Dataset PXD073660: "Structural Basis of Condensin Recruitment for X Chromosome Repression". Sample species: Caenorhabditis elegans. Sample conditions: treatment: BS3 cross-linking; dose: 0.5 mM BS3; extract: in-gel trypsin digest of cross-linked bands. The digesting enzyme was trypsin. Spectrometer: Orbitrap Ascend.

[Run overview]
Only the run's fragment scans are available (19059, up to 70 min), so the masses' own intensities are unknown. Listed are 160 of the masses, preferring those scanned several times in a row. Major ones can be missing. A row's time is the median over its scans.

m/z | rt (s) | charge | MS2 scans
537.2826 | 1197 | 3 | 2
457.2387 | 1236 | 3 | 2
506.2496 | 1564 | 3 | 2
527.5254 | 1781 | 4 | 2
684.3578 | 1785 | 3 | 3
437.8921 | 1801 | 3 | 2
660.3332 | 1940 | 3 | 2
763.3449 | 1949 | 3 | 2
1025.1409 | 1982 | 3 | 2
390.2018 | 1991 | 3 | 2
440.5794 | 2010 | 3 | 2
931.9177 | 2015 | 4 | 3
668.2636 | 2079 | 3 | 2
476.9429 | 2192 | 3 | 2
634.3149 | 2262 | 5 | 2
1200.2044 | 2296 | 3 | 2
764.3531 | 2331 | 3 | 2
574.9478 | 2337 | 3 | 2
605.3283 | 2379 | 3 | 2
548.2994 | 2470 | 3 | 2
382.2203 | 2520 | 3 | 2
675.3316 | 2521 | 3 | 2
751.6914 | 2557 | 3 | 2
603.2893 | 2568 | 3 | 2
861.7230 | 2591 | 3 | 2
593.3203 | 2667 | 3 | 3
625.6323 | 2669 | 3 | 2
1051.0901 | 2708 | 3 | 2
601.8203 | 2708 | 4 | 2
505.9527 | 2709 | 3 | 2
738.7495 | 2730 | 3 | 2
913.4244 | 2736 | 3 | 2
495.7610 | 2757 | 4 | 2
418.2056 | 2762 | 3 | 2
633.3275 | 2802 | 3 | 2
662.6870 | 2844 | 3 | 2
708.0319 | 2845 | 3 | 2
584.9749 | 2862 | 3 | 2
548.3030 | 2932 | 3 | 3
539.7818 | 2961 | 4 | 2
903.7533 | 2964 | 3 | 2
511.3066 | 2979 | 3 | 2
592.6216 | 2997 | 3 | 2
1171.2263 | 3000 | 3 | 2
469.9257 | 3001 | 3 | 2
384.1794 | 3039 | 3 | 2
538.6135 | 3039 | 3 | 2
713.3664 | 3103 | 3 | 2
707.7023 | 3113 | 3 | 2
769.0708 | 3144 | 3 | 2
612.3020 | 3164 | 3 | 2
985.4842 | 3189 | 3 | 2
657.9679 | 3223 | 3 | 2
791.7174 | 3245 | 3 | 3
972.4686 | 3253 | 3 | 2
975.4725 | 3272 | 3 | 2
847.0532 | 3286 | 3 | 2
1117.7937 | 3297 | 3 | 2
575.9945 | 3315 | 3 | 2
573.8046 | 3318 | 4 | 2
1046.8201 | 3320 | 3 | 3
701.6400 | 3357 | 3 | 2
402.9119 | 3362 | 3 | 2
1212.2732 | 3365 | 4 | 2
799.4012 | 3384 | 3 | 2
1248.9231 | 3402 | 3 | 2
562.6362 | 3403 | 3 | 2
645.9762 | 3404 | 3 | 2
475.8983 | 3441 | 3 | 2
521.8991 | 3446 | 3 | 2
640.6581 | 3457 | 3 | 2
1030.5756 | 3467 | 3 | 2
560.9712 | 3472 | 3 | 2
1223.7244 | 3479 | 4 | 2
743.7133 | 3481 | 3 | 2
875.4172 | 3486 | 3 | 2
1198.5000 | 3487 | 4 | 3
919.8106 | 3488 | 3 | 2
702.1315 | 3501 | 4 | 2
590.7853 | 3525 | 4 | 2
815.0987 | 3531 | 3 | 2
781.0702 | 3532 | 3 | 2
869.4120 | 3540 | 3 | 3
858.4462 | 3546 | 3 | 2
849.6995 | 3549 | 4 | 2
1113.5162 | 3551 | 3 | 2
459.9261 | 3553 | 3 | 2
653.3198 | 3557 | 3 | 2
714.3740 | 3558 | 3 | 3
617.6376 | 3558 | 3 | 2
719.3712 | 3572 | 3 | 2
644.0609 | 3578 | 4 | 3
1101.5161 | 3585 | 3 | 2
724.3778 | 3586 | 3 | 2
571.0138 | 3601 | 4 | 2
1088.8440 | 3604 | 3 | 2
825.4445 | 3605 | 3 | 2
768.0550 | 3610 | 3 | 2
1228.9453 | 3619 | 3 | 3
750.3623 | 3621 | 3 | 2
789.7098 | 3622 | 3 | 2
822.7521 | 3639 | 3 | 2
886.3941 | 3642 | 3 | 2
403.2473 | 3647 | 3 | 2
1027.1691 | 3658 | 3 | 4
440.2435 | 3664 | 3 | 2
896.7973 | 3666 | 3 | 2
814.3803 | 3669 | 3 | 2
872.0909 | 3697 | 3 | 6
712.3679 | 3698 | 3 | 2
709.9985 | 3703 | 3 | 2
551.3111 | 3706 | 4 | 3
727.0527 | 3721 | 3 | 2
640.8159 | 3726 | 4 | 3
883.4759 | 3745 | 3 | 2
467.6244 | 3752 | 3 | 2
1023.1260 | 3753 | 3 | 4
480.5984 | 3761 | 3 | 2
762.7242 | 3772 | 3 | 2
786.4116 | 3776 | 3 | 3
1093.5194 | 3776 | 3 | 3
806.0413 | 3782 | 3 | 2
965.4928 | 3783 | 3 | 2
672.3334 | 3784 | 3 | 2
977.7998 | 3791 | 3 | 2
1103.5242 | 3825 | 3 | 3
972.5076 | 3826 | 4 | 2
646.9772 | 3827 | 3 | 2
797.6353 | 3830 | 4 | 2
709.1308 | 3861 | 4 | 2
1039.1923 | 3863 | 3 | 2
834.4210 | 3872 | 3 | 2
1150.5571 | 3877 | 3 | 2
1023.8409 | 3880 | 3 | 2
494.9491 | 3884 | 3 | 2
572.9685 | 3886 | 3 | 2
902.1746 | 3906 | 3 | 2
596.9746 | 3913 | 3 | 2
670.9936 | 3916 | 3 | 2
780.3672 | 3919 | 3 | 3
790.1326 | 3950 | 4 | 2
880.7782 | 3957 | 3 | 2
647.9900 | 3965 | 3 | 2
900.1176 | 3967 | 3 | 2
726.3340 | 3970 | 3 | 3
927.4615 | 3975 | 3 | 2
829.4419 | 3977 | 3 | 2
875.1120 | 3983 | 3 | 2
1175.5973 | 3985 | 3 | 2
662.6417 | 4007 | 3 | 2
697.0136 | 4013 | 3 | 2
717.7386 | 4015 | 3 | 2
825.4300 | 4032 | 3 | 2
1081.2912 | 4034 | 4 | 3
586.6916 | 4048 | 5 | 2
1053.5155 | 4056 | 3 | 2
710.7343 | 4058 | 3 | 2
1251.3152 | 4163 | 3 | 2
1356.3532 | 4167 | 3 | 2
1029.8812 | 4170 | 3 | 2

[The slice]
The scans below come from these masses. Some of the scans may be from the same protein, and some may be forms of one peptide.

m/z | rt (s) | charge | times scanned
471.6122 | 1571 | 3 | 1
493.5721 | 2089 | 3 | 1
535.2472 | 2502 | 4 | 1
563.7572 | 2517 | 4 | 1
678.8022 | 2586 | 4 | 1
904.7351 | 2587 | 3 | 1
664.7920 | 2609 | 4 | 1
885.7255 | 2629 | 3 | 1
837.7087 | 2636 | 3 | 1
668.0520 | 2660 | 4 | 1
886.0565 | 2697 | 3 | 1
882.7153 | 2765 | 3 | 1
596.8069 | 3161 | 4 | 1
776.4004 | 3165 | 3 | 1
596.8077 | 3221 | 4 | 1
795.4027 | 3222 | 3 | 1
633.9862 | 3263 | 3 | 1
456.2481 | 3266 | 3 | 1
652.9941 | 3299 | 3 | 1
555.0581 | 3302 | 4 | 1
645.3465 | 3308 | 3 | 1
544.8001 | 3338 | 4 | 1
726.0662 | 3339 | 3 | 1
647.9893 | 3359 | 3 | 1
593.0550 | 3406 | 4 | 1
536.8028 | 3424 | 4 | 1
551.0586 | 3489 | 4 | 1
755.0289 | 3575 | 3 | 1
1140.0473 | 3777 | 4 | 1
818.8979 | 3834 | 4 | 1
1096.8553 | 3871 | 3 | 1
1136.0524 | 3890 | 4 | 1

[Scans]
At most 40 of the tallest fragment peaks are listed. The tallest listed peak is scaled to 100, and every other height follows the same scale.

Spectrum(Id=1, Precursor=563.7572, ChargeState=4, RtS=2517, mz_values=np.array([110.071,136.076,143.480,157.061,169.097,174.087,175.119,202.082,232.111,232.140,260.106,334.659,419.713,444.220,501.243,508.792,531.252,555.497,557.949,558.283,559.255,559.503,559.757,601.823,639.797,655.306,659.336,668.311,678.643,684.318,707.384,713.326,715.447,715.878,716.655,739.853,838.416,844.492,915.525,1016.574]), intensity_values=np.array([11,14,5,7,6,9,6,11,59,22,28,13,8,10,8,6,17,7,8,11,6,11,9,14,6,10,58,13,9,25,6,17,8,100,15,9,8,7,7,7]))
Interpreted peaks: 110.07 = imm(H), 136.08 = imm(Y), 174.09 = y(3)^2, 175.12 = y(1), 202.08 = b(2), 232.14 = y(2), 334.66 = y(6)^2, 419.71 = y(8)^2, 444.22 = y(4), 501.24 = y(9)^2, 531.25 = y(5), 559.26 = precursor-H2O^4, 559.50 = precursor-NH3^4, 559.76 = precursor-NH3^4 M+1, 639.80 = y(11)^2, 655.31 = y(17)^3, 668.31 = y(6), 684.32 = y(18)^3, 713.33 = y(19)^3, 739.85 = y(13)^2, 838.42 = y(8)
Peptide call: NSSNSFHSLNYYGIHSPDGR
ID confidence: 0.99
Protein: Condensin complex subunit dpy-26 (dpy-26, G5EGE9)

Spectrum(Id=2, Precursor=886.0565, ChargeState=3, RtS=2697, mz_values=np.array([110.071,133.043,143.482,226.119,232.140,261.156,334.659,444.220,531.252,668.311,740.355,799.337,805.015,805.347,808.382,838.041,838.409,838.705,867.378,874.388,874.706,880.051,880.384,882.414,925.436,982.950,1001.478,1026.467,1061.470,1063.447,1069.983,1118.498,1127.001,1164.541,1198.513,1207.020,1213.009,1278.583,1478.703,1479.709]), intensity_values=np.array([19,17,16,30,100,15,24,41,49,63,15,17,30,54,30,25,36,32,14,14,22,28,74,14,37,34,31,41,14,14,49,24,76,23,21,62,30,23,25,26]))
Against scan 1, this peptide measures about 404.15 Da heavier. Shared peaks include scan 1's y(2), y(4), y(5), y(6), y(6)^2 and y(8).
Interpreted peaks: 110.07 = imm(H), 133.04 = imm(C(cam)), 226.12 = b(3)-H2O, 232.14 = y(2), 334.66 = y(6)^2, 444.22 = y(4), 531.25 = y(5), 668.31 = y(6), 805.02 = y(21)^3, 805.35 = y(21)^3 M+1, 808.38 = y(14)^2, 838.04 = y(22)^3, 838.41 = y(8), 880.05 = precursor-H2O^3, 880.38 = precursor-NH3^3, 925.44 = y(16)^2, 982.95 = y(17)^2, 1001.48 = y(9), 1026.47 = y(18)^2, 1061.47 = y(19)-NH3^2, 1063.45 = b(19)^2, 1069.98 = y(19)^2, 1118.50 = y(20)-NH3^2, 1127.00 = y(20)^2, 1164.54 = y(10), 1198.51 = y(21)-NH3^2, 1207.02 = y(21)^2, 1213.01 = b(22)^2, 1278.58 = y(11), 1478.70 = y(13), 1479.71 = y(13) M+1
Peptide call: GSVC[+57.0215]NSSN[+0.9840]SFHSLNYYGIHSPDGR
ID confidence: 0.98
Protein: Condensin complex subunit dpy-26 (dpy-26, G5EGE9)

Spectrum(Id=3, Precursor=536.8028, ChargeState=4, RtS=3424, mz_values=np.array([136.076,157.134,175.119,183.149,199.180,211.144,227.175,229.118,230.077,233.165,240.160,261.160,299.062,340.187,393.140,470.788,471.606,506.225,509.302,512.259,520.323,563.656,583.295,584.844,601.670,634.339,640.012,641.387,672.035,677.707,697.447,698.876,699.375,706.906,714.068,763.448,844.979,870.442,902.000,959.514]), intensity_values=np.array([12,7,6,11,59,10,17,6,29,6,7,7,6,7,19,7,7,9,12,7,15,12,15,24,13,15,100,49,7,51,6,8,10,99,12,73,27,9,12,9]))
Interpreted peaks: 136.08 = imm(Y), 175.12 = y(1), 199.18 = a(2), 227.18 = b(2), 229.12 = internal LD, 230.08 = internal DN, 393.14 = internal DNY, 470.79 = y(8)^2, 471.61 = y(12)^3, 506.23 = internal LDNY, 509.30 = y(13)^3, 520.32 = y(9)^2, 563.66 = y(14)^3, 584.84 = y(10)^2, 601.67 = y(15)^3, 640.01 = y(16)^3, 641.39 = y(11)^2, 677.71 = y(17)^3, 697.45 = y(6), 706.91 = y(12)^2, 763.45 = y(13)^2, 844.98 = y(14)^2, 902.00 = y(15)^2, 959.51 = y(16)^2
Peptide call: ILDNYLMLEVKDRPVIGR
ID confidence: 0.99
Protein: Condensin complex subunit dpy-26 (dpy-26, G5EGE9)

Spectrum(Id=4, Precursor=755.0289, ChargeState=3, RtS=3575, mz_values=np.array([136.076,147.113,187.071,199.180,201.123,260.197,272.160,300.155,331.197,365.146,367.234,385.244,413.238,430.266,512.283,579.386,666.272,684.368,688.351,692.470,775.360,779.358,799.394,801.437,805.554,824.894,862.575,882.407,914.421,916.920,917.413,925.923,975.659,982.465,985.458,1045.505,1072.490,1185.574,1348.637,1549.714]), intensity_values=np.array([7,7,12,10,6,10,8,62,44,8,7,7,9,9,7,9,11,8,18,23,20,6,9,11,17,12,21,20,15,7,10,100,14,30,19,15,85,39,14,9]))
Interpreted peaks: 136.08 = imm(Y), 147.11 = y(1), 187.07 = b(2), 201.12 = internal LS, 260.20 = y(2), 272.16 = a(3), 300.16 = b(3), 365.15 = internal SNY, 385.24 = a(4), 413.24 = b(4), 512.28 = y(4), 684.37 = y(6), 775.36 = y(14)^2, 799.39 = y(7), 824.89 = y(15)^2, 882.41 = y(16)^2, 914.42 = y(8), 916.92 = y(17)-H2O^2, 917.41 = y(17)-NH3^2, 925.92 = y(17)^2, 982.47 = y(18)^2, 985.46 = y(9), 1072.49 = y(10), 1185.57 = y(11), 1348.64 = y(12), 1549.71 = y(14)
Peptide call: ADLLSDVSNYISADDTAHDLK
ID confidence: 0.99
Protein: Condensin complex subunit dpy-26 (dpy-26, G5EGE9)

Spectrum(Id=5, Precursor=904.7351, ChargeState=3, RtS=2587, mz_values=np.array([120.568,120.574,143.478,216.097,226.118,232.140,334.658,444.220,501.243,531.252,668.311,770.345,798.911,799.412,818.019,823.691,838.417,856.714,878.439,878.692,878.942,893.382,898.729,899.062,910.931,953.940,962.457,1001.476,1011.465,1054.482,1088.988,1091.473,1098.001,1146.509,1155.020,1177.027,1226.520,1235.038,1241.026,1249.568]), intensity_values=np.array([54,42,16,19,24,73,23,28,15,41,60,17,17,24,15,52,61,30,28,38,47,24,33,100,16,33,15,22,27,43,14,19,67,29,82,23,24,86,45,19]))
Interpreted peaks: 226.12 = b(3)-H2O, 232.14 = y(2), 334.66 = y(6)^2, 444.22 = y(4), 501.24 = y(9)^2, 531.25 = y(5), 668.31 = y(6), 823.69 = y(21)^3, 838.42 = y(8), 856.71 = y(22)^3, 898.73 = precursor-H2O^3, 899.06 = precursor-NH3^3, 953.94 = y(16)^2, 1001.48 = y(9), 1054.48 = y(18)^2, 1088.99 = y(19)-H2O^2, 1091.47 = b(19)^2, 1098.00 = y(19)^2, 1146.51 = y(20)-NH3^2, 1155.02 = y(20)^2, 1226.52 = y(21)-NH3^2, 1235.04 = y(21)^2, 1241.03 = b(22)^2
Peptide call: GSVC[+57.0215]NSSNSFH[+57.0215]SLNYYGIHSPDGR
ID confidence: 0.35
Protein: Condensin complex subunit dpy-26 (dpy-26, G5EGE9), if the peptide is right

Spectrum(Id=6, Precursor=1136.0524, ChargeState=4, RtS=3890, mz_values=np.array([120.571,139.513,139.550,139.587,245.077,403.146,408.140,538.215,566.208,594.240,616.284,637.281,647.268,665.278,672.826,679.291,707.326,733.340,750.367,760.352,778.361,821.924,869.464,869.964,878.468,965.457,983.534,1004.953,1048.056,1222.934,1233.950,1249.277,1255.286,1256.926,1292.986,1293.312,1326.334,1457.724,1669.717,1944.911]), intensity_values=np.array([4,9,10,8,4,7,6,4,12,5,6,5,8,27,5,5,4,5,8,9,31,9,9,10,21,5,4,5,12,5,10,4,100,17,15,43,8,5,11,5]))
Interpreted peaks: 245.08 = internal DE, 403.15 = b(4), 408.14 = internal DEY, 538.22 = a(5), 566.21 = b(5), 637.28 = a(6), 647.27 = b(6)-H2O, 665.28 = b(6), 750.37 = a(7), 760.35 = b(7)-H2O, 778.36 = b(7), 1004.95 = b(18)^2, 1222.93 = y(32)^3, 1255.29 = y(33)^3, 1292.99 = y(34)^3, 1293.31 = y(34)^3 M+1, 1457.72 = y(25)^2, 1669.72 = y(14), 1944.91 = y(17)-CH4SO
Peptide call: ASDEYVLPPLEANDLDEHLIGKLPIEPNEMDQTLANM[+15.9949]FDK
ID confidence: 0.30
Competing matches: ASDEYVLPPLEANDLDEHLIGKLPIEPNEM[+15.9949]DQTLANMFDK - 0.30
Protein: Condensin complex subunit dpy-26 (dpy-26, G5EGE9), if the peptide is right

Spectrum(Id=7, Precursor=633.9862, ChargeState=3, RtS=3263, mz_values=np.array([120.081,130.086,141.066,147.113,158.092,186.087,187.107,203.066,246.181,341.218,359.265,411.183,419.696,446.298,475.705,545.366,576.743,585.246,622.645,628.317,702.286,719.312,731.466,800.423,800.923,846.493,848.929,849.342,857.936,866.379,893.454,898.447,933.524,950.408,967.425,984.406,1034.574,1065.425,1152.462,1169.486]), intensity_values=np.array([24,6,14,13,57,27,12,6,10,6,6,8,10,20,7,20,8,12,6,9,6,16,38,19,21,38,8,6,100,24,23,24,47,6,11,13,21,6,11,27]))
Interpreted peaks: 120.08 = imm(F), 130.09 = y(1)-NH3, 147.11 = y(1), 158.09 = a(2), 186.09 = b(2), 187.11 = internal VS, 203.07 = internal SD, 246.18 = y(2), 359.27 = y(3), 446.30 = y(4), 475.71 = b(8)-NH3^2, 545.37 = y(5), 585.25 = b(10)^2, 628.32 = precursor-NH3^3, 702.29 = b(6)-NH3, 719.31 = b(6), 731.47 = y(7), 800.42 = y(14)^2, 800.92 = y(14)^2 M+1, 846.49 = y(8), 848.93 = y(15)-H2O^2, 857.94 = y(15)^2, 866.38 = b(7), 893.45 = y(16)^2, 933.52 = y(9), 950.41 = b(8)-NH3, 967.43 = b(8), 1034.57 = y(10), 1152.46 = b(10)-NH3, 1169.49 = b(10)
Peptide call: NADDRFFTSDVSVSLVK
ID confidence: 0.99
Protein: Condensin complex subunit dpy-26 (dpy-26, G5EGE9)

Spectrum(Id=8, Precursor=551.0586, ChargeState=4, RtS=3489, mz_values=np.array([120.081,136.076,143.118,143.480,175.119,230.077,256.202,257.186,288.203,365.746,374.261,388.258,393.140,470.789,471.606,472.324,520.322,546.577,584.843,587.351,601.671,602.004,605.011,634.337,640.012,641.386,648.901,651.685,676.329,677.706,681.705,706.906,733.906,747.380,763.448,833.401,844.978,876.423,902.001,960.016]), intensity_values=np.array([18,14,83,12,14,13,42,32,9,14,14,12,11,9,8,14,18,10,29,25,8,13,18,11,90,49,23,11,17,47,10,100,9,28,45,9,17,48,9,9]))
Interpreted peaks: 136.08 = imm(Y), 143.12 = a(1), 175.12 = y(1), 230.08 = internal DN, 256.20 = a(2), 393.14 = internal DNY, 470.79 = y(8)^2, 471.61 = y(12)^3, 520.32 = y(9)^2, 584.84 = y(10)^2, 601.67 = y(15)^3, 602.00 = y(15)^3 M+1, 640.01 = y(16)^3, 641.39 = y(11)^2, 676.33 = b(5), 677.71 = y(17)^3, 706.91 = y(12)^2, 763.45 = y(13)^2, 844.98 = y(14)^2, 902.00 = y(15)^2
Peptide call: [+57.0215]-ILDNYLMLEVKDRPVIGR
ID confidence: 0.45
Competing matches: ILD[+57.0215]NYLMLEVKDRPVIGR - 0.35
Protein: Condensin complex subunit dpy-26 (dpy-26, G5EGE9)

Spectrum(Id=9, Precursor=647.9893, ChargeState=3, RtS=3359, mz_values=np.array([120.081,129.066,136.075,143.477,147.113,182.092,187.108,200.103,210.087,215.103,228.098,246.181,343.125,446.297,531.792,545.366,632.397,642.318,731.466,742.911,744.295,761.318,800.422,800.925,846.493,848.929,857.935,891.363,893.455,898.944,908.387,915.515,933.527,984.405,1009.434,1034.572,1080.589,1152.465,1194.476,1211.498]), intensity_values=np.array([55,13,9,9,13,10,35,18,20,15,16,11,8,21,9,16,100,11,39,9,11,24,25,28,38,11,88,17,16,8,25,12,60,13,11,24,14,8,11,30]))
Against scan 7, the neutral mass is about 42.01 Da heavier. Shared peaks include scan 7's y(5), y(7), y(8), y(9), y(10), y(14)^2, y(15)^2 and y(16)^2. Shifted by that mass: that scan's b(2) to 228.10, b(6) to 761.32, b(7) to 908.39, b(8) to 1009.43, b(10) to 1211.50.
Interpreted peaks: 120.08 = imm(F), 129.07 = a(1), 147.11 = y(1), 187.11 = internal VS, 200.10 = a(2), 210.09 = b(2)-H2O, 215.10 = internal DV, 228.10 = b(2), 246.18 = y(2), 343.13 = b(3), 446.30 = y(4), 545.37 = y(5), 632.40 = y(6), 642.32 = precursor-NH3^3, 731.47 = y(7), 742.91 = y(13)^2, 744.30 = b(6)-NH3, 761.32 = b(6), 800.42 = y(14)^2, 800.93 = y(14)^2 M+1, 846.49 = y(8), 848.93 = y(15)-H2O^2, 857.94 = y(15)^2, 891.36 = b(7)-NH3, 893.46 = y(16)^2, 908.39 = b(7), 915.52 = y(9)-H2O, 933.53 = y(9), 1009.43 = b(8), 1034.57 = y(10), 1194.48 = b(10)-NH3, 1211.50 = b(10)
Peptide call: [+42.0106]-NADDRFFTSDVSVSLVK
ID confidence: 0.80
Protein: Condensin complex subunit dpy-26 (dpy-26, G5EGE9), if the peptide is right

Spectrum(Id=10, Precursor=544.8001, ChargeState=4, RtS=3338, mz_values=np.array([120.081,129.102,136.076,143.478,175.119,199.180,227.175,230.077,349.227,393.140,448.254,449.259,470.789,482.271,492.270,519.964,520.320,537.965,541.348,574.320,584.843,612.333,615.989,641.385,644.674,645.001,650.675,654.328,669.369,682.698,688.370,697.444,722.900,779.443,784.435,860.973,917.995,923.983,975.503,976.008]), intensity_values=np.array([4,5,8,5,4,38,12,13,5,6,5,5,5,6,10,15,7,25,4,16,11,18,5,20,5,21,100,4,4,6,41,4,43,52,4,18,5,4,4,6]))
Relative to scan 3, the neutral mass is about 31.99 Da heavier. Shared peaks include that scan's b(2), y(1), y(6), y(8)^2, y(9)^2, y(10)^2 and y(11)^2. Shifted by that mass, divided by the ion's charge: that scan's y(12)^2 to 722.90, y(12)^3 to 482.27, y(13)^2 to 779.44, y(13)^3 to 519.96, y(14)^2 to 860.97.
Interpreted peaks: 136.08 = imm(Y), 175.12 = y(1), 199.18 = a(2), 227.18 = b(2), 230.08 = internal DN, 349.23 = y(6)^2, 393.14 = internal DNY, 470.79 = y(8)^2, 482.27 = y(12)^3, 519.96 = y(13)^3, 520.32 = y(9)^2, 541.35 = y(5), 574.32 = y(14)^3, 584.84 = y(10)^2, 612.33 = y(15)^3, 641.39 = y(11)^2, 650.68 = y(16)^3, 688.37 = y(17)^3, 697.44 = y(6), 722.90 = y(12)^2, 779.44 = y(13)^2, 860.97 = y(14)^2, 918.00 = y(15)^2, 975.50 = y(16)^2, 976.01 = y(16)^2 M+1
Peptide call: ILDNYLM[+31.9898]LEVKDRPVIGR
ID confidence: 0.90
Protein: Condensin complex subunit dpy-26 (dpy-26, G5EGE9)

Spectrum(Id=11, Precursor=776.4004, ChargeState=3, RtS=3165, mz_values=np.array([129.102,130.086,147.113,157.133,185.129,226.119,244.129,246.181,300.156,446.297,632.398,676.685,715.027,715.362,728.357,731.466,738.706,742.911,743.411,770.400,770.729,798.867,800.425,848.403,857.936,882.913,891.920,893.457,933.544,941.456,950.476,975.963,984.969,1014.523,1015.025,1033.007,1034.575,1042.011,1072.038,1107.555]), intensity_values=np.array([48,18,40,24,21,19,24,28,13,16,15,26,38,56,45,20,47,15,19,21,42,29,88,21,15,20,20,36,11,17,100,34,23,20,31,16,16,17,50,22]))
Compared with scan 7, this peptide measures about 427.24 Da heavier. Recurring here: scan 7's y(1), y(2), y(4), y(7), y(10), y(14)^2, y(15)^2 and y(16)^2. Moved by the same mass, divided by the ion's charge: that scan's b(10)^2 to 798.87 (b(14)^2 here).
Interpreted peaks: 129.10 = y(1)-H2O, 130.09 = y(1)-NH3, 147.11 = y(1), 157.13 = a(2), 185.13 = b(2), 244.13 = internal DK, 246.18 = y(2), 300.16 = b(3), 446.30 = y(4), 632.40 = y(6), 676.69 = y(18)^3, 715.03 = y(19)^3, 715.36 = y(19)^3 M+1, 728.36 = b(7), 731.47 = y(7), 738.71 = y(20)^3, 742.91 = y(13)^2, 743.41 = y(13)^2 M+1, 770.40 = precursor-H2O^3, 770.73 = precursor-NH3^3, 798.87 = b(14)^2, 800.43 = y(14)^2, 848.40 = b(15)^2, 857.94 = y(15)^2, 882.91 = b(16)-H2O^2, 891.92 = b(16)^2, 893.46 = y(16)^2, 941.46 = b(17)^2, 950.48 = y(17)^2, 975.96 = b(18)-H2O^2, 984.97 = b(18)^2, 1014.52 = y(18)^2, 1015.03 = y(18)^2 M+1, 1033.01 = b(19)-NH3^2, 1034.58 = y(10), 1072.04 = y(19)^2, 1107.56 = y(20)^2
Peptide call: IADKNADDRFFTSDVSVSLVK
ID confidence: 0.99
Protein: Condensin complex subunit dpy-26 (dpy-26, G5EGE9)

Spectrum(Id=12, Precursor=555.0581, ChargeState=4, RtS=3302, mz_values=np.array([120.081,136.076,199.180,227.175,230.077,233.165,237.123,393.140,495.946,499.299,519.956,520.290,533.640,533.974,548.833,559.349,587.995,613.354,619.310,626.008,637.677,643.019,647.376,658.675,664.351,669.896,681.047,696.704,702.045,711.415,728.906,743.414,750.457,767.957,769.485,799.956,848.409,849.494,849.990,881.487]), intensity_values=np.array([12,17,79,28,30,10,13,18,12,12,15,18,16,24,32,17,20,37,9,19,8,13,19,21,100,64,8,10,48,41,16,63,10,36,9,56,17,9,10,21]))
Interpreted peaks: 136.08 = imm(Y), 199.18 = a(2), 227.18 = b(2), 230.08 = internal DN, 393.14 = internal DNY, 495.95 = y(12)^3, 499.30 = y(8)^2, 533.64 = y(13)^3, 533.97 = y(13)^3 M+1, 548.83 = y(9)^2, 588.00 = y(14)^3, 613.35 = y(10)^2, 619.31 = b(5), 626.01 = y(15)^3, 664.35 = y(16)^3, 669.90 = y(11)^2, 702.05 = y(17)^3, 711.42 = y(12)-CH4SO^2, 743.41 = y(12)^2, 767.96 = y(13)-CH4SO^2, 799.96 = y(13)^2, 849.49 = y(14)-CH4SO^2, 849.99 = y(14)-CH4SO^2 M+1, 881.49 = y(14)^2
Peptide call: ILDNYLM[+15.9949]LEVK[+57.0215]DRPVIGR
ID confidence: 0.50
Competing matches: ILDNYLM[+15.9949]LEVKD[+57.0215]RPVIGR - 0.20
Protein: Condensin complex subunit dpy-26 (dpy-26, G5EGE9), if the peptide is right

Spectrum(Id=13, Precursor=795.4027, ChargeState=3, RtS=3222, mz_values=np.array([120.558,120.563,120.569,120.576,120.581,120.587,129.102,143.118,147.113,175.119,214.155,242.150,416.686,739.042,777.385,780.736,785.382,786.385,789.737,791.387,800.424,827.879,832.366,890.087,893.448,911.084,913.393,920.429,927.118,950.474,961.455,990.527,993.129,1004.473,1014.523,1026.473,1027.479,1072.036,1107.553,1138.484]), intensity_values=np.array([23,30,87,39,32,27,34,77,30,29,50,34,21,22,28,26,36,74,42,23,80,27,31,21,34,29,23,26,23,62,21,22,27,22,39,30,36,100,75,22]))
Interpreted peaks: 129.10 = y(1)-H2O, 143.12 = a(1), 147.11 = y(1), 214.16 = a(2), 242.15 = b(2), 785.38 = b(7), 789.74 = precursor-NH3^3, 800.42 = y(14)^2, 893.45 = y(16)^2, 920.43 = b(16)^2, 950.47 = y(17)^2, 961.46 = b(17)-NH3^2, 1004.47 = b(18)-H2O^2, 1014.52 = y(18)^2, 1072.04 = y(19)^2, 1107.55 = y(20)^2
Peptide call: [+57.0215]-IADKNADDRFFTSDVSVSLVK
ID confidence: 0.35
Protein: Condensin complex subunit dpy-26 (dpy-26, G5EGE9), if the peptide is right

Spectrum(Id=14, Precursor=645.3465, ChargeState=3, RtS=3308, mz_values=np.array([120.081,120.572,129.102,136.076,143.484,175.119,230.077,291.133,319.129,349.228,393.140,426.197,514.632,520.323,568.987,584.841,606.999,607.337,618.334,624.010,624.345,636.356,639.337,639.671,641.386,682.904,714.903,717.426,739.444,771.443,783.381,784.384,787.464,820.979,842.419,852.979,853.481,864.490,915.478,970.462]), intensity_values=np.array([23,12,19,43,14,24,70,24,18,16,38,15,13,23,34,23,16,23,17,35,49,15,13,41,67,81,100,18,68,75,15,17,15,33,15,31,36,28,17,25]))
Against scan 3, this peptide measures about 210.16 Da lighter. Shared peaks include scan 3's y(1), y(9)^2, y(10)^2 and y(11)^2.
Interpreted peaks: 136.08 = imm(Y), 175.12 = y(1), 230.08 = b(2), 349.23 = y(6)^2, 393.14 = b(3), 514.63 = y(13)^3, 520.32 = y(9)^2, 568.99 = y(14)^3, 584.84 = y(10)^2, 607.00 = y(15)^3, 607.34 = y(15)^3 M+1, 624.01 = precursor-CH4SO^3, 624.35 = precursor-CH4SO^3 M+1, 639.34 = precursor-H2O^3, 639.67 = precursor-NH3^3, 641.39 = y(11)^2, 682.90 = y(12)-CH4SO^2, 714.90 = y(12)^2, 739.44 = y(13)-CH4SO^2, 771.44 = y(13)^2, 820.98 = y(14)-CH4SO^2, 852.98 = y(14)^2, 853.48 = y(14)^2 M+1
Peptide call: DNYLM[+15.9949]LEVKDRPVIGR
ID confidence: 0.99
Protein: Condensin complex subunit dpy-26 (dpy-26, G5EGE9)

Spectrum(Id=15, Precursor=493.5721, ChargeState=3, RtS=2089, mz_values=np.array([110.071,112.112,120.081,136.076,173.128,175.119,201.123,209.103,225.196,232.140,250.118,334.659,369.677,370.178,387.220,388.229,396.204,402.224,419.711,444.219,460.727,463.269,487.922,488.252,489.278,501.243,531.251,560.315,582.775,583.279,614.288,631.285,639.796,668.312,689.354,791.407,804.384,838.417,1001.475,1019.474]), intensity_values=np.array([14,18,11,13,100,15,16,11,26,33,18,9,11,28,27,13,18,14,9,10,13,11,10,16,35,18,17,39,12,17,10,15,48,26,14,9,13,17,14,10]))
Relative to scan 1, this peptide measures about 773.31 Da lighter. Recurring here: that scan's y(4), y(5), y(6), y(6)^2, y(8), y(8)^2, y(9)^2 and y(11)^2.
Interpreted peaks: 110.07 = imm(H), 136.08 = imm(Y), 173.13 = a(2), 175.12 = y(1), 201.12 = b(2), 232.14 = y(2), 334.66 = y(6)^2, 419.71 = y(8)^2, 444.22 = y(4), 501.24 = y(9)^2, 531.25 = y(5), 582.78 = y(10)^2, 631.29 = y(11)-NH3^2, 639.80 = y(11)^2, 668.31 = y(6), 838.42 = y(8), 1001.48 = y(9)
Peptide call: SLNYYGIHSPDGR
ID confidence: 0.99
Protein: Condensin complex subunit dpy-26 (dpy-26, G5EGE9)

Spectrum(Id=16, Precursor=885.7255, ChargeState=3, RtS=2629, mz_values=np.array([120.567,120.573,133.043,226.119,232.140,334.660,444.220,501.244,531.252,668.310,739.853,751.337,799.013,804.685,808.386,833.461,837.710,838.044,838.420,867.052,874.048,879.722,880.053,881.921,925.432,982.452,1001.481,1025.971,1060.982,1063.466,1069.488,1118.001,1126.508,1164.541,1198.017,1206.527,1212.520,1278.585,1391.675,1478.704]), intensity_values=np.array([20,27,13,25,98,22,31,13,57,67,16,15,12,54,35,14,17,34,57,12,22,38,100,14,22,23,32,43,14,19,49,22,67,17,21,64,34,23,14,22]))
Relative to scan 2, this peptide measures about 0.99 Da lighter. Recurring here: scan 2's y(6)^2, y(8), y(9), y(10), y(11), y(13), y(14)^2 and y(16)^2. Moved by the same mass, divided by the ion's charge: scan 2's b(22)^2 to 1212.52, y(17)^2 to 982.45, y(18)^2 to 1025.97, y(19)^2 to 1069.49, y(20)^2 to 1126.51.
Interpreted peaks: 133.04 = imm(C(cam)), 226.12 = b(3)-H2O, 232.14 = y(2), 334.66 = y(6)^2, 444.22 = y(4), 501.24 = y(9)^2, 531.25 = y(5), 668.31 = y(6), 739.85 = y(13)^2, 804.69 = y(21)^3, 808.39 = y(14)^2, 837.71 = y(22)^3, 838.04 = y(22)^3 M+1, 838.42 = y(8), 879.72 = precursor-H2O^3, 880.05 = precursor-NH3^3, 881.92 = y(15)^2, 925.43 = y(16)^2, 982.45 = y(17)^2, 1001.48 = y(9), 1025.97 = y(18)^2, 1060.98 = y(19)-NH3^2, 1069.49 = y(19)^2, 1118.00 = y(20)-NH3^2, 1126.51 = y(20)^2, 1164.54 = y(10), 1198.02 = y(21)-NH3^2, 1206.53 = y(21)^2, 1212.52 = b(22)^2, 1278.59 = y(11), 1391.68 = y(12), 1478.70 = y(13)
Peptide call: GSVC[+57.0215]NSSNSFHSLNYYGIHSPDGR
ID confidence: 0.99
Protein: Condensin complex subunit dpy-26 (dpy-26, G5EGE9)

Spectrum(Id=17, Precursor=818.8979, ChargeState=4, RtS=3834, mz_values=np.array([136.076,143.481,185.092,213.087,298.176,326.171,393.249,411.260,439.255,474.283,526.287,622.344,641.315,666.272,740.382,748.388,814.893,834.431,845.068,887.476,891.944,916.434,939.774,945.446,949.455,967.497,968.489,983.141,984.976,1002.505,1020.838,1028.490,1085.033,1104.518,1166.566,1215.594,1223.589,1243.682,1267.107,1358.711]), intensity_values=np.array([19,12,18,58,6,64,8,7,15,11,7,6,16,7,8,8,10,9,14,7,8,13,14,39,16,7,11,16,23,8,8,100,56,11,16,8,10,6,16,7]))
Interpreted peaks: 136.08 = imm(Y), 185.09 = a(2), 213.09 = b(2), 298.18 = a(3), 326.17 = b(3), 411.26 = a(4), 439.26 = b(4), 474.28 = y(3), 526.29 = b(5), 622.34 = y(10)^2, 641.32 = b(6), 740.38 = b(7), 748.39 = y(12)^2, 834.43 = y(14)^2, 845.07 = y(22)^3, 887.48 = y(7), 891.94 = y(15)^2, 916.43 = y(24)^3, 945.45 = y(25)^3, 949.46 = y(16)^2, 983.14 = y(26)^3, 984.98 = y(17)^2, 1002.51 = y(8), 1020.84 = y(27)^3, 1028.49 = y(18)^2, 1085.03 = y(19)^2, 1104.52 = b(10), 1166.57 = y(20)^2, 1223.59 = y(21)^2, 1243.68 = y(10), 1267.11 = y(22)^2, 1358.71 = y(11)
Peptide call: [+26.0157]-ADLLSDVSNYISADDTAHDLKDANIDWLR
ID confidence: 0.90
Protein: Condensin complex subunit dpy-26 (dpy-26, G5EGE9)

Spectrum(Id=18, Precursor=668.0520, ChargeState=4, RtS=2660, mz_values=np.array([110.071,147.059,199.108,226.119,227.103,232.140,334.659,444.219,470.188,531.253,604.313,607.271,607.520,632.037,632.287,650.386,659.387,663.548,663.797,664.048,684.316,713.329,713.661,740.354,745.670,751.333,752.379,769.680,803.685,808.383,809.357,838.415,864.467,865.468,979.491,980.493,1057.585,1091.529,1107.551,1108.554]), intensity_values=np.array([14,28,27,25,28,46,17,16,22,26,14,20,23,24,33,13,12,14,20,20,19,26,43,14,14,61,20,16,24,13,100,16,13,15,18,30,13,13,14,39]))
Interpreted peaks: 110.07 = imm(H), 226.12 = b(3)-H2O, 232.14 = y(2), 334.66 = y(6)^2, 444.22 = y(4), 531.25 = y(5), 607.27 = y(21)^4, 607.52 = y(21)^4 M+1, 632.04 = y(22)^4, 632.29 = y(22)^4 M+1, 663.55 = precursor-H2O^4, 663.80 = precursor-NH3^4, 664.05 = precursor-NH3^4 M+1, 684.32 = y(18)^3, 713.33 = y(19)^3, 713.66 = y(19)^3 M+1, 808.38 = y(14)^2, 809.36 = y(21)^3, 838.42 = y(8)
Peptide call: GSVC[+71.0371]NSSNSFHSLNYYGIHSPDGR
ID confidence: 0.35
Protein: Condensin complex subunit dpy-26 (dpy-26, G5EGE9), if the peptide is right

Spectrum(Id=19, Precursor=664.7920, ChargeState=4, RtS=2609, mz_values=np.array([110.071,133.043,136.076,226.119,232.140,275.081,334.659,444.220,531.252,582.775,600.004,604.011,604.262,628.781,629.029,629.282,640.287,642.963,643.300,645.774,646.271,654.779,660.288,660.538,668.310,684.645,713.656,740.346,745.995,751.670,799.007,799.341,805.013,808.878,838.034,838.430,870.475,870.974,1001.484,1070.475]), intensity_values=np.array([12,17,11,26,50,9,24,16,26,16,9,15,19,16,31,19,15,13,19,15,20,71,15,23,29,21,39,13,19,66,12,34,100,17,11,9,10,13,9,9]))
The same neutral mass as scan 2, at another charge. A modification may sit on another residue here, which would move the fragments between the two sites. Shared peaks include scan 2's y(2), y(4), y(5), y(6), y(6)^2, y(9), y(21)^3 and y(22)^3.
Interpreted peaks: 110.07 = imm(H), 133.04 = imm(C(cam)), 136.08 = imm(Y), 226.12 = b(3)-H2O, 232.14 = y(2), 275.08 = internal C[+57.0215]N, 334.66 = y(6)^2, 444.22 = y(4), 531.25 = y(5), 582.78 = y(10)^2, 604.01 = y(21)^4, 604.26 = y(21)^4 M+1, 628.78 = y(22)^4, 629.03 = y(22)^4 M+1, 629.28 = y(22)^4 M+2, 640.29 = y(11)^2, 660.29 = precursor-H2O^4, 660.54 = precursor-NH3^4, 668.31 = y(6), 684.65 = y(18)^3, 713.66 = y(19)^3, 740.35 = y(13)^2, 751.67 = y(20)^3, 805.01 = y(21)^3, 808.88 = y(14)^2, 838.03 = y(22)^3, 1001.48 = y(9)
Peptide call: GSVC[+57.0215]NSSNSFHSLN[+0.9840]YYGIHSPDGR
ID confidence: 0.98
Protein: Condensin complex subunit dpy-26 (dpy-26, G5EGE9)

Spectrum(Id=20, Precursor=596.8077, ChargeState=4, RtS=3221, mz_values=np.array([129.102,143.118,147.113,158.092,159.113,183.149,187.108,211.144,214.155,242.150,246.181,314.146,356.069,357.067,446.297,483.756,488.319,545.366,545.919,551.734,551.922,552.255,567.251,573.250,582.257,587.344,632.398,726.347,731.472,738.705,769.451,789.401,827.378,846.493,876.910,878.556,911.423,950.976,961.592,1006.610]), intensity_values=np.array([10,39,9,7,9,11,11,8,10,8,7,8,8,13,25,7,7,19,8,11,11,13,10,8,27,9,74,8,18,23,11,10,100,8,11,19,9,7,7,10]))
Relative to scan 11, the neutral mass is about 57.02 Da heavier. Recurring here: that scan's y(1), y(2), y(4), y(6), y(7) and y(20)^3. Shifted by that mass, divided by the ion's charge: scan 11's b(2) to 242.15, b(14)^2 to 827.38, b(15)^2 to 876.91.
Interpreted peaks: 129.10 = y(1)-H2O, 143.12 = a(1), 147.11 = y(1), 159.11 = internal VS-CO, 187.11 = internal VS, 214.16 = a(2), 242.15 = b(2), 246.18 = y(2), 446.30 = y(4), 545.37 = y(5), 551.92 = b(14)^3, 552.26 = b(14)^3 M+1, 632.40 = y(6), 726.35 = b(12)^2, 731.47 = y(7), 738.71 = y(20)^3, 827.38 = b(14)^2, 846.49 = y(8), 876.91 = b(15)^2, 911.42 = b(16)-H2O^2
Peptide call: [+57.0215]-IADKNADDRFFTSDVSVSLVK
ID confidence: 0.80
Protein: Condensin complex subunit dpy-26 (dpy-26, G5EGE9), if the peptide is right

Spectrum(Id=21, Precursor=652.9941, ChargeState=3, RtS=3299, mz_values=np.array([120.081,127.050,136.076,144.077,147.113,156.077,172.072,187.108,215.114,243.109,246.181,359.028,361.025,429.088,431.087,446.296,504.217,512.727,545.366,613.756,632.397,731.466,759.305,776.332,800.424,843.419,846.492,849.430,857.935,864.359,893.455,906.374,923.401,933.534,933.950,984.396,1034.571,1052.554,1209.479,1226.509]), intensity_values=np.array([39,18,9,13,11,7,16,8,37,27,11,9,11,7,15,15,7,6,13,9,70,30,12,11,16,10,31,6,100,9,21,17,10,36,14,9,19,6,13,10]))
Compared with scan 7, this peptide measures about 57.02 Da heavier. Shared peaks include that scan's y(4), y(5), y(7), y(8), y(10), y(14)^2, y(15)^2 and y(16)^2. Moved by the same mass, divided by the ion's charge: scan 7's b(2) to 243.11, b(6) to 776.33, b(7) to 923.40, b(10) to 1226.51, b(10)^2 to 613.76.
Interpreted peaks: 120.08 = imm(F), 144.08 = a(1), 147.11 = y(1), 172.07 = b(1), 187.11 = internal VS, 215.11 = a(2), 243.11 = b(2), 246.18 = y(2), 446.30 = y(4), 504.22 = b(8)-NH3^2, 512.73 = b(8)^2, 545.37 = y(5), 613.76 = b(10)^2, 632.40 = y(6), 731.47 = y(7), 759.31 = b(6)-NH3, 776.33 = b(6), 800.42 = y(14)^2, 846.49 = y(8), 857.94 = y(15)^2, 893.46 = y(16)^2, 906.37 = b(7)-NH3, 923.40 = b(7), 1034.57 = y(10), 1209.48 = b(10)-NH3, 1226.51 = b(10)
Peptide call: [+57.0215]-NADDRFFTSDVSVSLVK
ID confidence: 0.80
Protein: Condensin complex subunit dpy-26 (dpy-26, G5EGE9), if the peptide is right

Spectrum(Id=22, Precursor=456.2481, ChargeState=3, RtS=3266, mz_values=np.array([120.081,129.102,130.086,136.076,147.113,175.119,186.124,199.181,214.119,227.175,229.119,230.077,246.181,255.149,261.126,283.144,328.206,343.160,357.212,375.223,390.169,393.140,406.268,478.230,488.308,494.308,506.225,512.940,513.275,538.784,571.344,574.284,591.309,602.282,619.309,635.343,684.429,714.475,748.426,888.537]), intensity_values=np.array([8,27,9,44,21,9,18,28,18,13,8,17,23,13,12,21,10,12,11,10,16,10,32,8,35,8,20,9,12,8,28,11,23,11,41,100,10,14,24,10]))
Interpreted peaks: 129.10 = y(1)-H2O, 130.09 = y(1)-NH3, 136.08 = imm(Y), 147.11 = y(1), 199.18 = a(2), 227.18 = b(2), 229.12 = internal LD, 230.08 = internal DN, 246.18 = y(2), 261.13 = internal LM[+15.9949], 343.16 = internal LDN, 357.21 = y(3)-H2O, 375.22 = y(3), 390.17 = internal M[+15.9949]LE, 393.14 = internal DNY, 488.31 = y(4), 506.23 = internal LDNY, 513.28 = y(8)^2, 571.34 = y(5)-CH4SO, 591.31 = a(5), 602.28 = b(5)-NH3, 619.31 = b(5), 635.34 = y(5), 684.43 = y(6)-CH4SO, 748.43 = y(6)
Peptide call: ILDNYLM[+15.9949]LEVK
ID confidence: 0.99
Protein: Condensin complex subunit dpy-26 (dpy-26, G5EGE9)

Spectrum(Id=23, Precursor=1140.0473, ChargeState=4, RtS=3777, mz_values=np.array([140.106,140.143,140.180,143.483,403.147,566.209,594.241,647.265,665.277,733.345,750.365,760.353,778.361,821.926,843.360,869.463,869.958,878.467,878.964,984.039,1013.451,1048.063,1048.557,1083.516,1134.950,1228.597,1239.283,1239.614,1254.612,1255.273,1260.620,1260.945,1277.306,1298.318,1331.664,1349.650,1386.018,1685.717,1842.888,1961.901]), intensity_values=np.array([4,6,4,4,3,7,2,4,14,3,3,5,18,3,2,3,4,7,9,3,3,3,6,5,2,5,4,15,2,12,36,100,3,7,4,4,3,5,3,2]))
Interpreted peaks: 403.15 = b(4), 566.21 = b(5), 647.27 = b(6)-H2O, 665.28 = b(6), 750.37 = a(7), 760.35 = b(7)-H2O, 778.36 = b(7), 843.36 = y(14)^2, 1083.52 = y(9), 1260.62 = y(33)^3, 1260.95 = y(33)^3 M+1, 1298.32 = y(34)^3, 1685.72 = y(14)
Peptide call: ASDEYVLPPLEANDLDEHLIGKLPIEPNEM[+15.9949]DQTLANM[+15.9949]FDK
ID confidence: 0.60
Protein: Condensin complex subunit dpy-26 (dpy-26, G5EGE9), if the peptide is right

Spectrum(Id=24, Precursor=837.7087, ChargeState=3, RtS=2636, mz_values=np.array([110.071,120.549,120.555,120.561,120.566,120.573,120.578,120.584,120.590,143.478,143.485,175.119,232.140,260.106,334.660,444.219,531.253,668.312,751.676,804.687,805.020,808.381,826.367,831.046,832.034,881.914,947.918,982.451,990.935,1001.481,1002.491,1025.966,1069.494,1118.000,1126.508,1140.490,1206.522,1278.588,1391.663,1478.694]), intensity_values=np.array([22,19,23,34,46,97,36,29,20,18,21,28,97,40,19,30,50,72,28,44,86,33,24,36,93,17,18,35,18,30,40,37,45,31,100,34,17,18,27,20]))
Compared with scan 16, this peptide measures about 144.05 Da lighter. The peaks in common include that scan's y(14)^2, y(15)^2, y(17)^2, y(18)^2, y(19)^2, y(20)^2, y(21)^2 and y(21)^3. Shifted by that mass, divided by the ion's charge: that scan's b(22)^2 to 1140.49 (b(20)^2 here).
Interpreted peaks: 110.07 = imm(H), 175.12 = y(1), 232.14 = y(2), 260.11 = b(2), 334.66 = y(6)^2, 444.22 = y(4), 531.25 = y(5), 668.31 = y(6), 804.69 = y(21)^3, 805.02 = y(21)^3 M+1, 808.38 = y(14)^2, 832.03 = precursor-NH3^3, 881.91 = y(15)^2, 982.45 = y(17)^2, 990.94 = b(17)^2, 1001.48 = y(9), 1025.97 = y(18)^2, 1069.49 = y(19)^2, 1118.00 = y(20)-NH3^2, 1126.51 = y(20)^2, 1140.49 = b(20)^2, 1206.52 = y(21)^2, 1278.59 = y(11), 1391.66 = y(12), 1478.69 = y(13)
Peptide call: VC[+57.0215]NSSNSFHSLNYYGIHSPDGR
ID confidence: 0.99
Protein: Condensin complex subunit dpy-26 (dpy-26, G5EGE9)

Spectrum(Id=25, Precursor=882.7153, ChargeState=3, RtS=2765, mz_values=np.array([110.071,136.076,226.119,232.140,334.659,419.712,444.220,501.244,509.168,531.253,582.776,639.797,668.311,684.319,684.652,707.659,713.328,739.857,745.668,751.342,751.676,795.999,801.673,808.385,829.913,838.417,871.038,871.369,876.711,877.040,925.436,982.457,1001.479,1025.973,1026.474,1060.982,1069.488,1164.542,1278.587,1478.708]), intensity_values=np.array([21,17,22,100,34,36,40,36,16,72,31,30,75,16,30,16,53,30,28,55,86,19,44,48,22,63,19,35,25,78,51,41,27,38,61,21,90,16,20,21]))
Against scan 16, this peptide measures about 9.03 Da lighter. Recurring here: scan 16's y(11), y(13), y(13)^2, y(14)^2, y(16)^2, y(17)^2, y(18)^2 and y(19)^2. Shifted by that mass, divided by the ion's charge: scan 16's y(21)^3 to 801.67.
Interpreted peaks: 110.07 = imm(H), 136.08 = imm(Y), 226.12 = b(3)-H2O, 232.14 = y(2), 334.66 = y(6)^2, 419.71 = y(8)^2, 444.22 = y(4), 501.24 = y(9)^2, 509.17 = b(5), 531.25 = y(5), 582.78 = y(10)^2, 639.80 = y(11)^2, 668.31 = y(6), 739.86 = y(13)^2, 801.67 = y(21)^3, 808.39 = y(14)^2, 838.42 = y(8), 876.71 = precursor-H2O^3, 877.04 = precursor-NH3^3, 925.44 = y(16)^2, 982.46 = y(17)^2, 1001.48 = y(9), 1025.97 = y(18)^2, 1026.47 = y(18)^2 M+1, 1060.98 = y(19)-NH3^2, 1069.49 = y(19)^2, 1164.54 = y(10), 1278.59 = y(11), 1478.71 = y(13)
Peptide call: GSVC[+47.9847]NSSNSFHSLNYYGIHSPDGR
ID confidence: 0.85
Protein: Condensin complex subunit dpy-26 (dpy-26, G5EGE9)

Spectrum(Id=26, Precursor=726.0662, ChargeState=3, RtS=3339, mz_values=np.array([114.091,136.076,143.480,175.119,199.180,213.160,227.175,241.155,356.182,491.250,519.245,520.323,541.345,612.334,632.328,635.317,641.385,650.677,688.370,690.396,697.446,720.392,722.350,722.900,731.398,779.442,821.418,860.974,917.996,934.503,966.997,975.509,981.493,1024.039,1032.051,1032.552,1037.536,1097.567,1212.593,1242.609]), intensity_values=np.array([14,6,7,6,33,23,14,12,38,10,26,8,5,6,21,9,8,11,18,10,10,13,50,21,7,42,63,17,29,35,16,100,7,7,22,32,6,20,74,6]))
Same neutral mass as scan 10, in a different charge state and at about the same time. The peaks in common include scan 10's y(12)^2, y(13)^2, y(14)^2, y(15)^2, y(15)^3, y(16)^2, y(16)^3 and y(17)^3.
Interpreted peaks: 136.08 = imm(Y), 175.12 = y(1), 199.18 = a(2), 213.16 = internal VI, 227.18 = b(2), 519.25 = internal LM[+31.9898]LE, 520.32 = y(9)^2, 541.35 = y(5), 612.33 = y(15)^3, 641.39 = y(11)^2, 650.68 = y(16)^3, 688.37 = y(17)^3, 697.45 = y(6), 720.39 = precursor-NH3^3, 722.90 = y(12)^2, 779.44 = y(13)^2, 860.97 = y(14)^2, 918.00 = y(15)^2, 967.00 = y(16)-NH3^2, 975.51 = y(16)^2, 1032.05 = y(17)^2, 1032.55 = y(17)^2 M+1
Peptide call: ILDNYLM[+31.9898]LEVKDRPVIGR
ID confidence: 0.90
Protein: Condensin complex subunit dpy-26 (dpy-26, G5EGE9)

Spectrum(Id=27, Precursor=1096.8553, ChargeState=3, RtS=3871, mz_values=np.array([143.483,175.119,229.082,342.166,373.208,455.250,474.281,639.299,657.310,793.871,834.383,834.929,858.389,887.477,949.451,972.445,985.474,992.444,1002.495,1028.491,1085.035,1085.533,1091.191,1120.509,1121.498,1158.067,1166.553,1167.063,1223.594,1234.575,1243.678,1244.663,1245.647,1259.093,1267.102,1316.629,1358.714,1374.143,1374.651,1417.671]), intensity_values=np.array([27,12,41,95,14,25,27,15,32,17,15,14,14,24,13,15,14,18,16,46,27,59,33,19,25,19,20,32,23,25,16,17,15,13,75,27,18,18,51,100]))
Relative to scan 17, the neutral mass is about 15.98 Da heavier. The peaks in common include scan 17's y(10), y(11), y(16)^2, y(18)^2, y(19)^2, y(20)^2, y(21)^2 and y(22)^2. Shifted by that mass: that scan's b(6) to 657.31, b(10) to 1120.51.
Interpreted peaks: 175.12 = y(1), 229.08 = b(2), 342.17 = b(3), 455.25 = b(4), 474.28 = y(3), 639.30 = b(6)-H2O, 657.31 = b(6), 887.48 = y(7), 949.45 = y(16)^2, 985.47 = y(8)-NH3, 1002.50 = y(8), 1028.49 = y(18)^2, 1085.04 = y(19)^2, 1085.53 = y(19)^2 M+1, 1091.19 = precursor-NH3^3, 1120.51 = b(10), 1158.07 = y(20)-NH3^2, 1166.55 = y(20)^2, 1167.06 = y(20)^2 M+1, 1223.59 = y(21)^2, 1243.68 = y(10), 1267.10 = y(22)^2, 1316.63 = y(23)^2, 1358.71 = y(11), 1374.14 = y(24)^2, 1374.65 = b(13)-NH3, 1417.67 = y(25)^2
Peptide call: [+42.0106]-ADLLSDVSNYISADDTAHDLKDANIDWLR
ID confidence: 0.90
Protein: Condensin complex subunit dpy-26 (dpy-26, G5EGE9)

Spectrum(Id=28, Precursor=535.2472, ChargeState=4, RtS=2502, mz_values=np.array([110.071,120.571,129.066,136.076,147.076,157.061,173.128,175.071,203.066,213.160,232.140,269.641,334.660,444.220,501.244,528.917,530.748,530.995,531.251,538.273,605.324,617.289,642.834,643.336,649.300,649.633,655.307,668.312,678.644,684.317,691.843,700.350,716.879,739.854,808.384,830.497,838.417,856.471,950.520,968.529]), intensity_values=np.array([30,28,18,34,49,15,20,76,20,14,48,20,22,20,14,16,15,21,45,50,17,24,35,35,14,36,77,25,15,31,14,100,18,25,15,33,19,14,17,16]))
Compared with scan 1, the neutral mass is about 114.04 Da lighter. The peaks in common include scan 1's y(5), y(6), y(6)^2, y(8), y(9)^2, y(13)^2, y(17)^3 and y(18)^3.
Interpreted peaks: 110.07 = imm(H), 136.08 = imm(Y), 147.08 = a(2), 157.06 = b(2)-H2O, 175.07 = b(2), 232.14 = y(2), 334.66 = y(6)^2, 444.22 = y(4), 501.24 = y(9)^2, 530.75 = precursor-H2O^4, 531.00 = precursor-NH3^4, 531.25 = y(5), 617.29 = y(16)^3, 655.31 = y(17)^3, 668.31 = y(6), 684.32 = y(18)^3, 739.85 = y(13)^2, 808.38 = y(14)^2, 838.42 = y(8)
Peptide call: SSNSFHSLNYYGIHSPDGR
ID confidence: 0.99
Protein: Condensin complex subunit dpy-26 (dpy-26, G5EGE9)

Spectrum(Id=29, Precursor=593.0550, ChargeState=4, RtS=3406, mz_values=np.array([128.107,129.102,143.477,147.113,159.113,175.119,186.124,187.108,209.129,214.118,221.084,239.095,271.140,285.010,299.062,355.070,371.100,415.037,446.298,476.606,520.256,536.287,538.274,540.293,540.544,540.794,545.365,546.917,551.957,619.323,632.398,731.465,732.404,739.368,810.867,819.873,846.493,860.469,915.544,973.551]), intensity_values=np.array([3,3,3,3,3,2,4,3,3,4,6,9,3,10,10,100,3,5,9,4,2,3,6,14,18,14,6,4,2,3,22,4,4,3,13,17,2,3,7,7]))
Interpreted peaks: 128.11 = a(1), 129.10 = y(1)-H2O, 147.11 = y(1), 209.13 = b(2)-H2O, 446.30 = y(4), 545.37 = y(5), 546.92 = b(14)^3, 632.40 = y(6), 731.47 = y(7), 810.87 = b(14)-H2O^2, 819.87 = b(14)^2, 846.49 = y(8)
Peptide call: [+42.0106]-IADKNADDRFFTSDVSVSLVK
ID confidence: 0.35
Protein: Condensin complex subunit dpy-26 (dpy-26, G5EGE9), if the peptide is right

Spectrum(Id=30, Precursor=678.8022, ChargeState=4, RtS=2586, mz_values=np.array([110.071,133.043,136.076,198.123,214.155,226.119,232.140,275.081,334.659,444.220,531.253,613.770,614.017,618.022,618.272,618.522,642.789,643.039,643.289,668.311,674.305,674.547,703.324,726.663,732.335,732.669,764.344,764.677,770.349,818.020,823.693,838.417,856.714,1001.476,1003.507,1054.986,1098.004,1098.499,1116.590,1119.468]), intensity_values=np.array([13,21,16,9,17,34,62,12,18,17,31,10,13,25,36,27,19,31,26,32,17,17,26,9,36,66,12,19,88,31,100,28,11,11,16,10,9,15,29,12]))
Compared with scan 16, the neutral mass is about 57.03 Da heavier. Recurring here: that scan's y(2), y(4), y(5), y(6), y(6)^2, y(8) and y(9). Shifted by that mass, divided by the ion's charge: that scan's y(19)^2 to 1098.00, y(21)^3 to 823.69, y(22)^3 to 856.71.
Interpreted peaks: 110.07 = imm(H), 133.04 = imm(C(cam)), 136.08 = imm(Y), 226.12 = b(3)-H2O, 232.14 = y(2), 275.08 = internal C[+57.0215]N, 334.66 = y(6)^2, 444.22 = y(4), 531.25 = y(5), 618.02 = y(21)^4, 618.27 = y(21)^4 M+1, 618.52 = y(21)^4 M+2, 642.79 = y(22)^4, 643.04 = y(22)^4 M+1, 643.29 = y(22)^4 M+2, 668.31 = y(6), 674.55 = precursor-NH3^4, 703.32 = y(18)^3, 732.34 = y(19)^3, 732.67 = y(19)^3 M+1, 770.35 = y(20)^3, 823.69 = y(21)^3, 838.42 = y(8), 856.71 = y(22)^3, 1001.48 = y(9), 1098.00 = y(19)^2, 1098.50 = y(19)^2 M+1
Peptide call: GSVC[+57.0215]NSSNSFH[+57.0215]SLNYYGIHSPDGR
ID confidence: 0.60
Protein: Condensin complex subunit dpy-26 (dpy-26, G5EGE9), if the peptide is right

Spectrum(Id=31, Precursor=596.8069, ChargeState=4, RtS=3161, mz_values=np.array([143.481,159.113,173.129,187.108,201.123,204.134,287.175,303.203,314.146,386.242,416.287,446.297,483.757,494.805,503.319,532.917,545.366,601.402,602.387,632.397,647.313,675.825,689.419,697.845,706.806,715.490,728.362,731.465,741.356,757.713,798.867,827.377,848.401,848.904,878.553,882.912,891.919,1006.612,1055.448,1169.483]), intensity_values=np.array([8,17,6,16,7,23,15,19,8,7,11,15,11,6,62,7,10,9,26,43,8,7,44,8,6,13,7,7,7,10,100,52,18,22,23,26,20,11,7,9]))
Interpreted peaks: no ion series assigned
Peptide call: none found

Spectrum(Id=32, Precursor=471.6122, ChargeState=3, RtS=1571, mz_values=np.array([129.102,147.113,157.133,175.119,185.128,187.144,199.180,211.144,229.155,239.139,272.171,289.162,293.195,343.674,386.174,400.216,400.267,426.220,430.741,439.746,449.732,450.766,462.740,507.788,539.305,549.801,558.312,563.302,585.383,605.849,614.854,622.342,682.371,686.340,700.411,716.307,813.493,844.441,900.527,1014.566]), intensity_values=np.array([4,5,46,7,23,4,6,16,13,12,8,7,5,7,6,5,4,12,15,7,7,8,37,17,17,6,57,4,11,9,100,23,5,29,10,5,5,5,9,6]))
Interpreted peaks: 157.13 = a(2), 175.12 = y(1), 185.13 = b(2), 272.17 = y(2), 293.20 = y(4)^2, 400.27 = y(3), 450.77 = y(7)^2, 507.79 = y(8)^2, 549.80 = y(9)-NH3^2, 558.31 = y(9)^2, 585.38 = y(4), 605.85 = y(10)-H2O^2, 614.85 = y(10)^2, 700.41 = y(5), 813.49 = y(6), 900.53 = y(7), 1014.57 = y(8)
Peptide call: ALLTNSLDK[+57.0215]KPR
ID confidence: 0.85
Protein: Condensin complex subunit dpy-26 (dpy-26, G5EGE9)

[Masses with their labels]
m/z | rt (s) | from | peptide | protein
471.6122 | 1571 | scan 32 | ALLTNSLDK[+57.0215]KPR | dpy-26
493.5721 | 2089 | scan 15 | SLNYYGIHSPDGR | dpy-26
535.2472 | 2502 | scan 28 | SSNSFHSLNYYGIHSPDGR | dpy-26
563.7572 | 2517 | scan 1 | NSSNSFHSLNYYGIHSPDGR | dpy-26
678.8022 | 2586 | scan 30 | GSVC[+57.0215]NSSNSFH[+57.0215]SLNYYGIHSPDGR (uncertain) | dpy-26, if the peptide is right
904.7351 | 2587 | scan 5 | GSVC[+57.0215]NSSNSFH[+57.0215]SLNYYGIHSPDGR (only a guess) | dpy-26, if the peptide is right
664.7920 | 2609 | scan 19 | GSVC[+57.0215]NSSNSFHSLN[+0.9840]YYGIHSPDGR | dpy-26
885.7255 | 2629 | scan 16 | GSVC[+57.0215]NSSNSFHSLNYYGIHSPDGR | dpy-26
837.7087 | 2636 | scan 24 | VC[+57.0215]NSSNSFHSLNYYGIHSPDGR | dpy-26
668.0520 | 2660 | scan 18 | GSVC[+71.0371]NSSNSFHSLNYYGIHSPDGR (only a guess) | dpy-26, if the peptide is right
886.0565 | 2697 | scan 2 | GSVC[+57.0215]NSSN[+0.9840]SFHSLNYYGIHSPDGR | dpy-26
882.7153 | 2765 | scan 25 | GSVC[+47.9847]NSSNSFHSLNYYGIHSPDGR | dpy-26
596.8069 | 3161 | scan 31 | unlabelled | -
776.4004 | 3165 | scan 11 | IADKNADDRFFTSDVSVSLVK | dpy-26
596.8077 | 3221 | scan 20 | [+57.0215]-IADKNADDRFFTSDVSVSLVK (uncertain) | dpy-26, if the peptide is right
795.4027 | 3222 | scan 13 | [+57.0215]-IADKNADDRFFTSDVSVSLVK (only a guess) | dpy-26, if the peptide is right
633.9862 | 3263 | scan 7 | NADDRFFTSDVSVSLVK | dpy-26
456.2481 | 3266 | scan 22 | ILDNYLM[+15.9949]LEVK | dpy-26
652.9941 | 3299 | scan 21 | [+57.0215]-NADDRFFTSDVSVSLVK (uncertain) | dpy-26, if the peptide is right
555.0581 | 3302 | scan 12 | ILDNYLM[+15.9949]LEVK[+57.0215]DRPVIGR (only a guess) | dpy-26, if the peptide is right
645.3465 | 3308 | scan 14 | DNYLM[+15.9949]LEVKDRPVIGR | dpy-26
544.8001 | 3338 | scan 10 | ILDNYLM[+31.9898]LEVKDRPVIGR | dpy-26
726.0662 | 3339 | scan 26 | ILDNYLM[+31.9898]LEVKDRPVIGR | dpy-26
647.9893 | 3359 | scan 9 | [+42.0106]-NADDRFFTSDVSVSLVK (uncertain) | dpy-26, if the peptide is right
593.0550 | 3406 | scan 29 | [+42.0106]-IADKNADDRFFTSDVSVSLVK (only a guess) | dpy-26, if the peptide is right
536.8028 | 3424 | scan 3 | ILDNYLMLEVKDRPVIGR | dpy-26
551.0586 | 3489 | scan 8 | [+57.0215]-ILDNYLMLEVKDRPVIGR (site uncertain) | dpy-26
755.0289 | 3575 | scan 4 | ADLLSDVSNYISADDTAHDLK | dpy-26
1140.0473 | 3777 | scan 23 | ASDEYVLPPLEANDLDEHLIGKLPIEPNEM[+15.9949]DQTLANM[+15.9949]FDK (uncertain) | dpy-26, if the peptide is right
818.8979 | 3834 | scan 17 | [+26.0157]-ADLLSDVSNYISADDTAHDLKDANIDWLR | dpy-26
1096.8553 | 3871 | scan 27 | [+42.0106]-ADLLSDVSNYISADDTAHDLKDANIDWLR | dpy-26
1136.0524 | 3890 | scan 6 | ASDEYVLPPLEANDLDEHLIGKLPIEPNEMDQTLANM[+15.9949]FDK (only a guess) | dpy-26, if the peptide is right

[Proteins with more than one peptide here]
- Scans 1, 2, 3, 4, 7, 8, 10, 11, 14, 15, 16, 17, 19, 22, 24, 25, 26, 27, 28 and 32: 13 peptides of Condensin complex subunit dpy-26 (dpy-26, G5EGE9). These scans cover residues 235-263, 274-297, 305-325 and 329-358 of its 1263 residues. Scans 5, 6, 9, 12, 13, 18, 20, 21, 23, 29 and 30 may belong here too.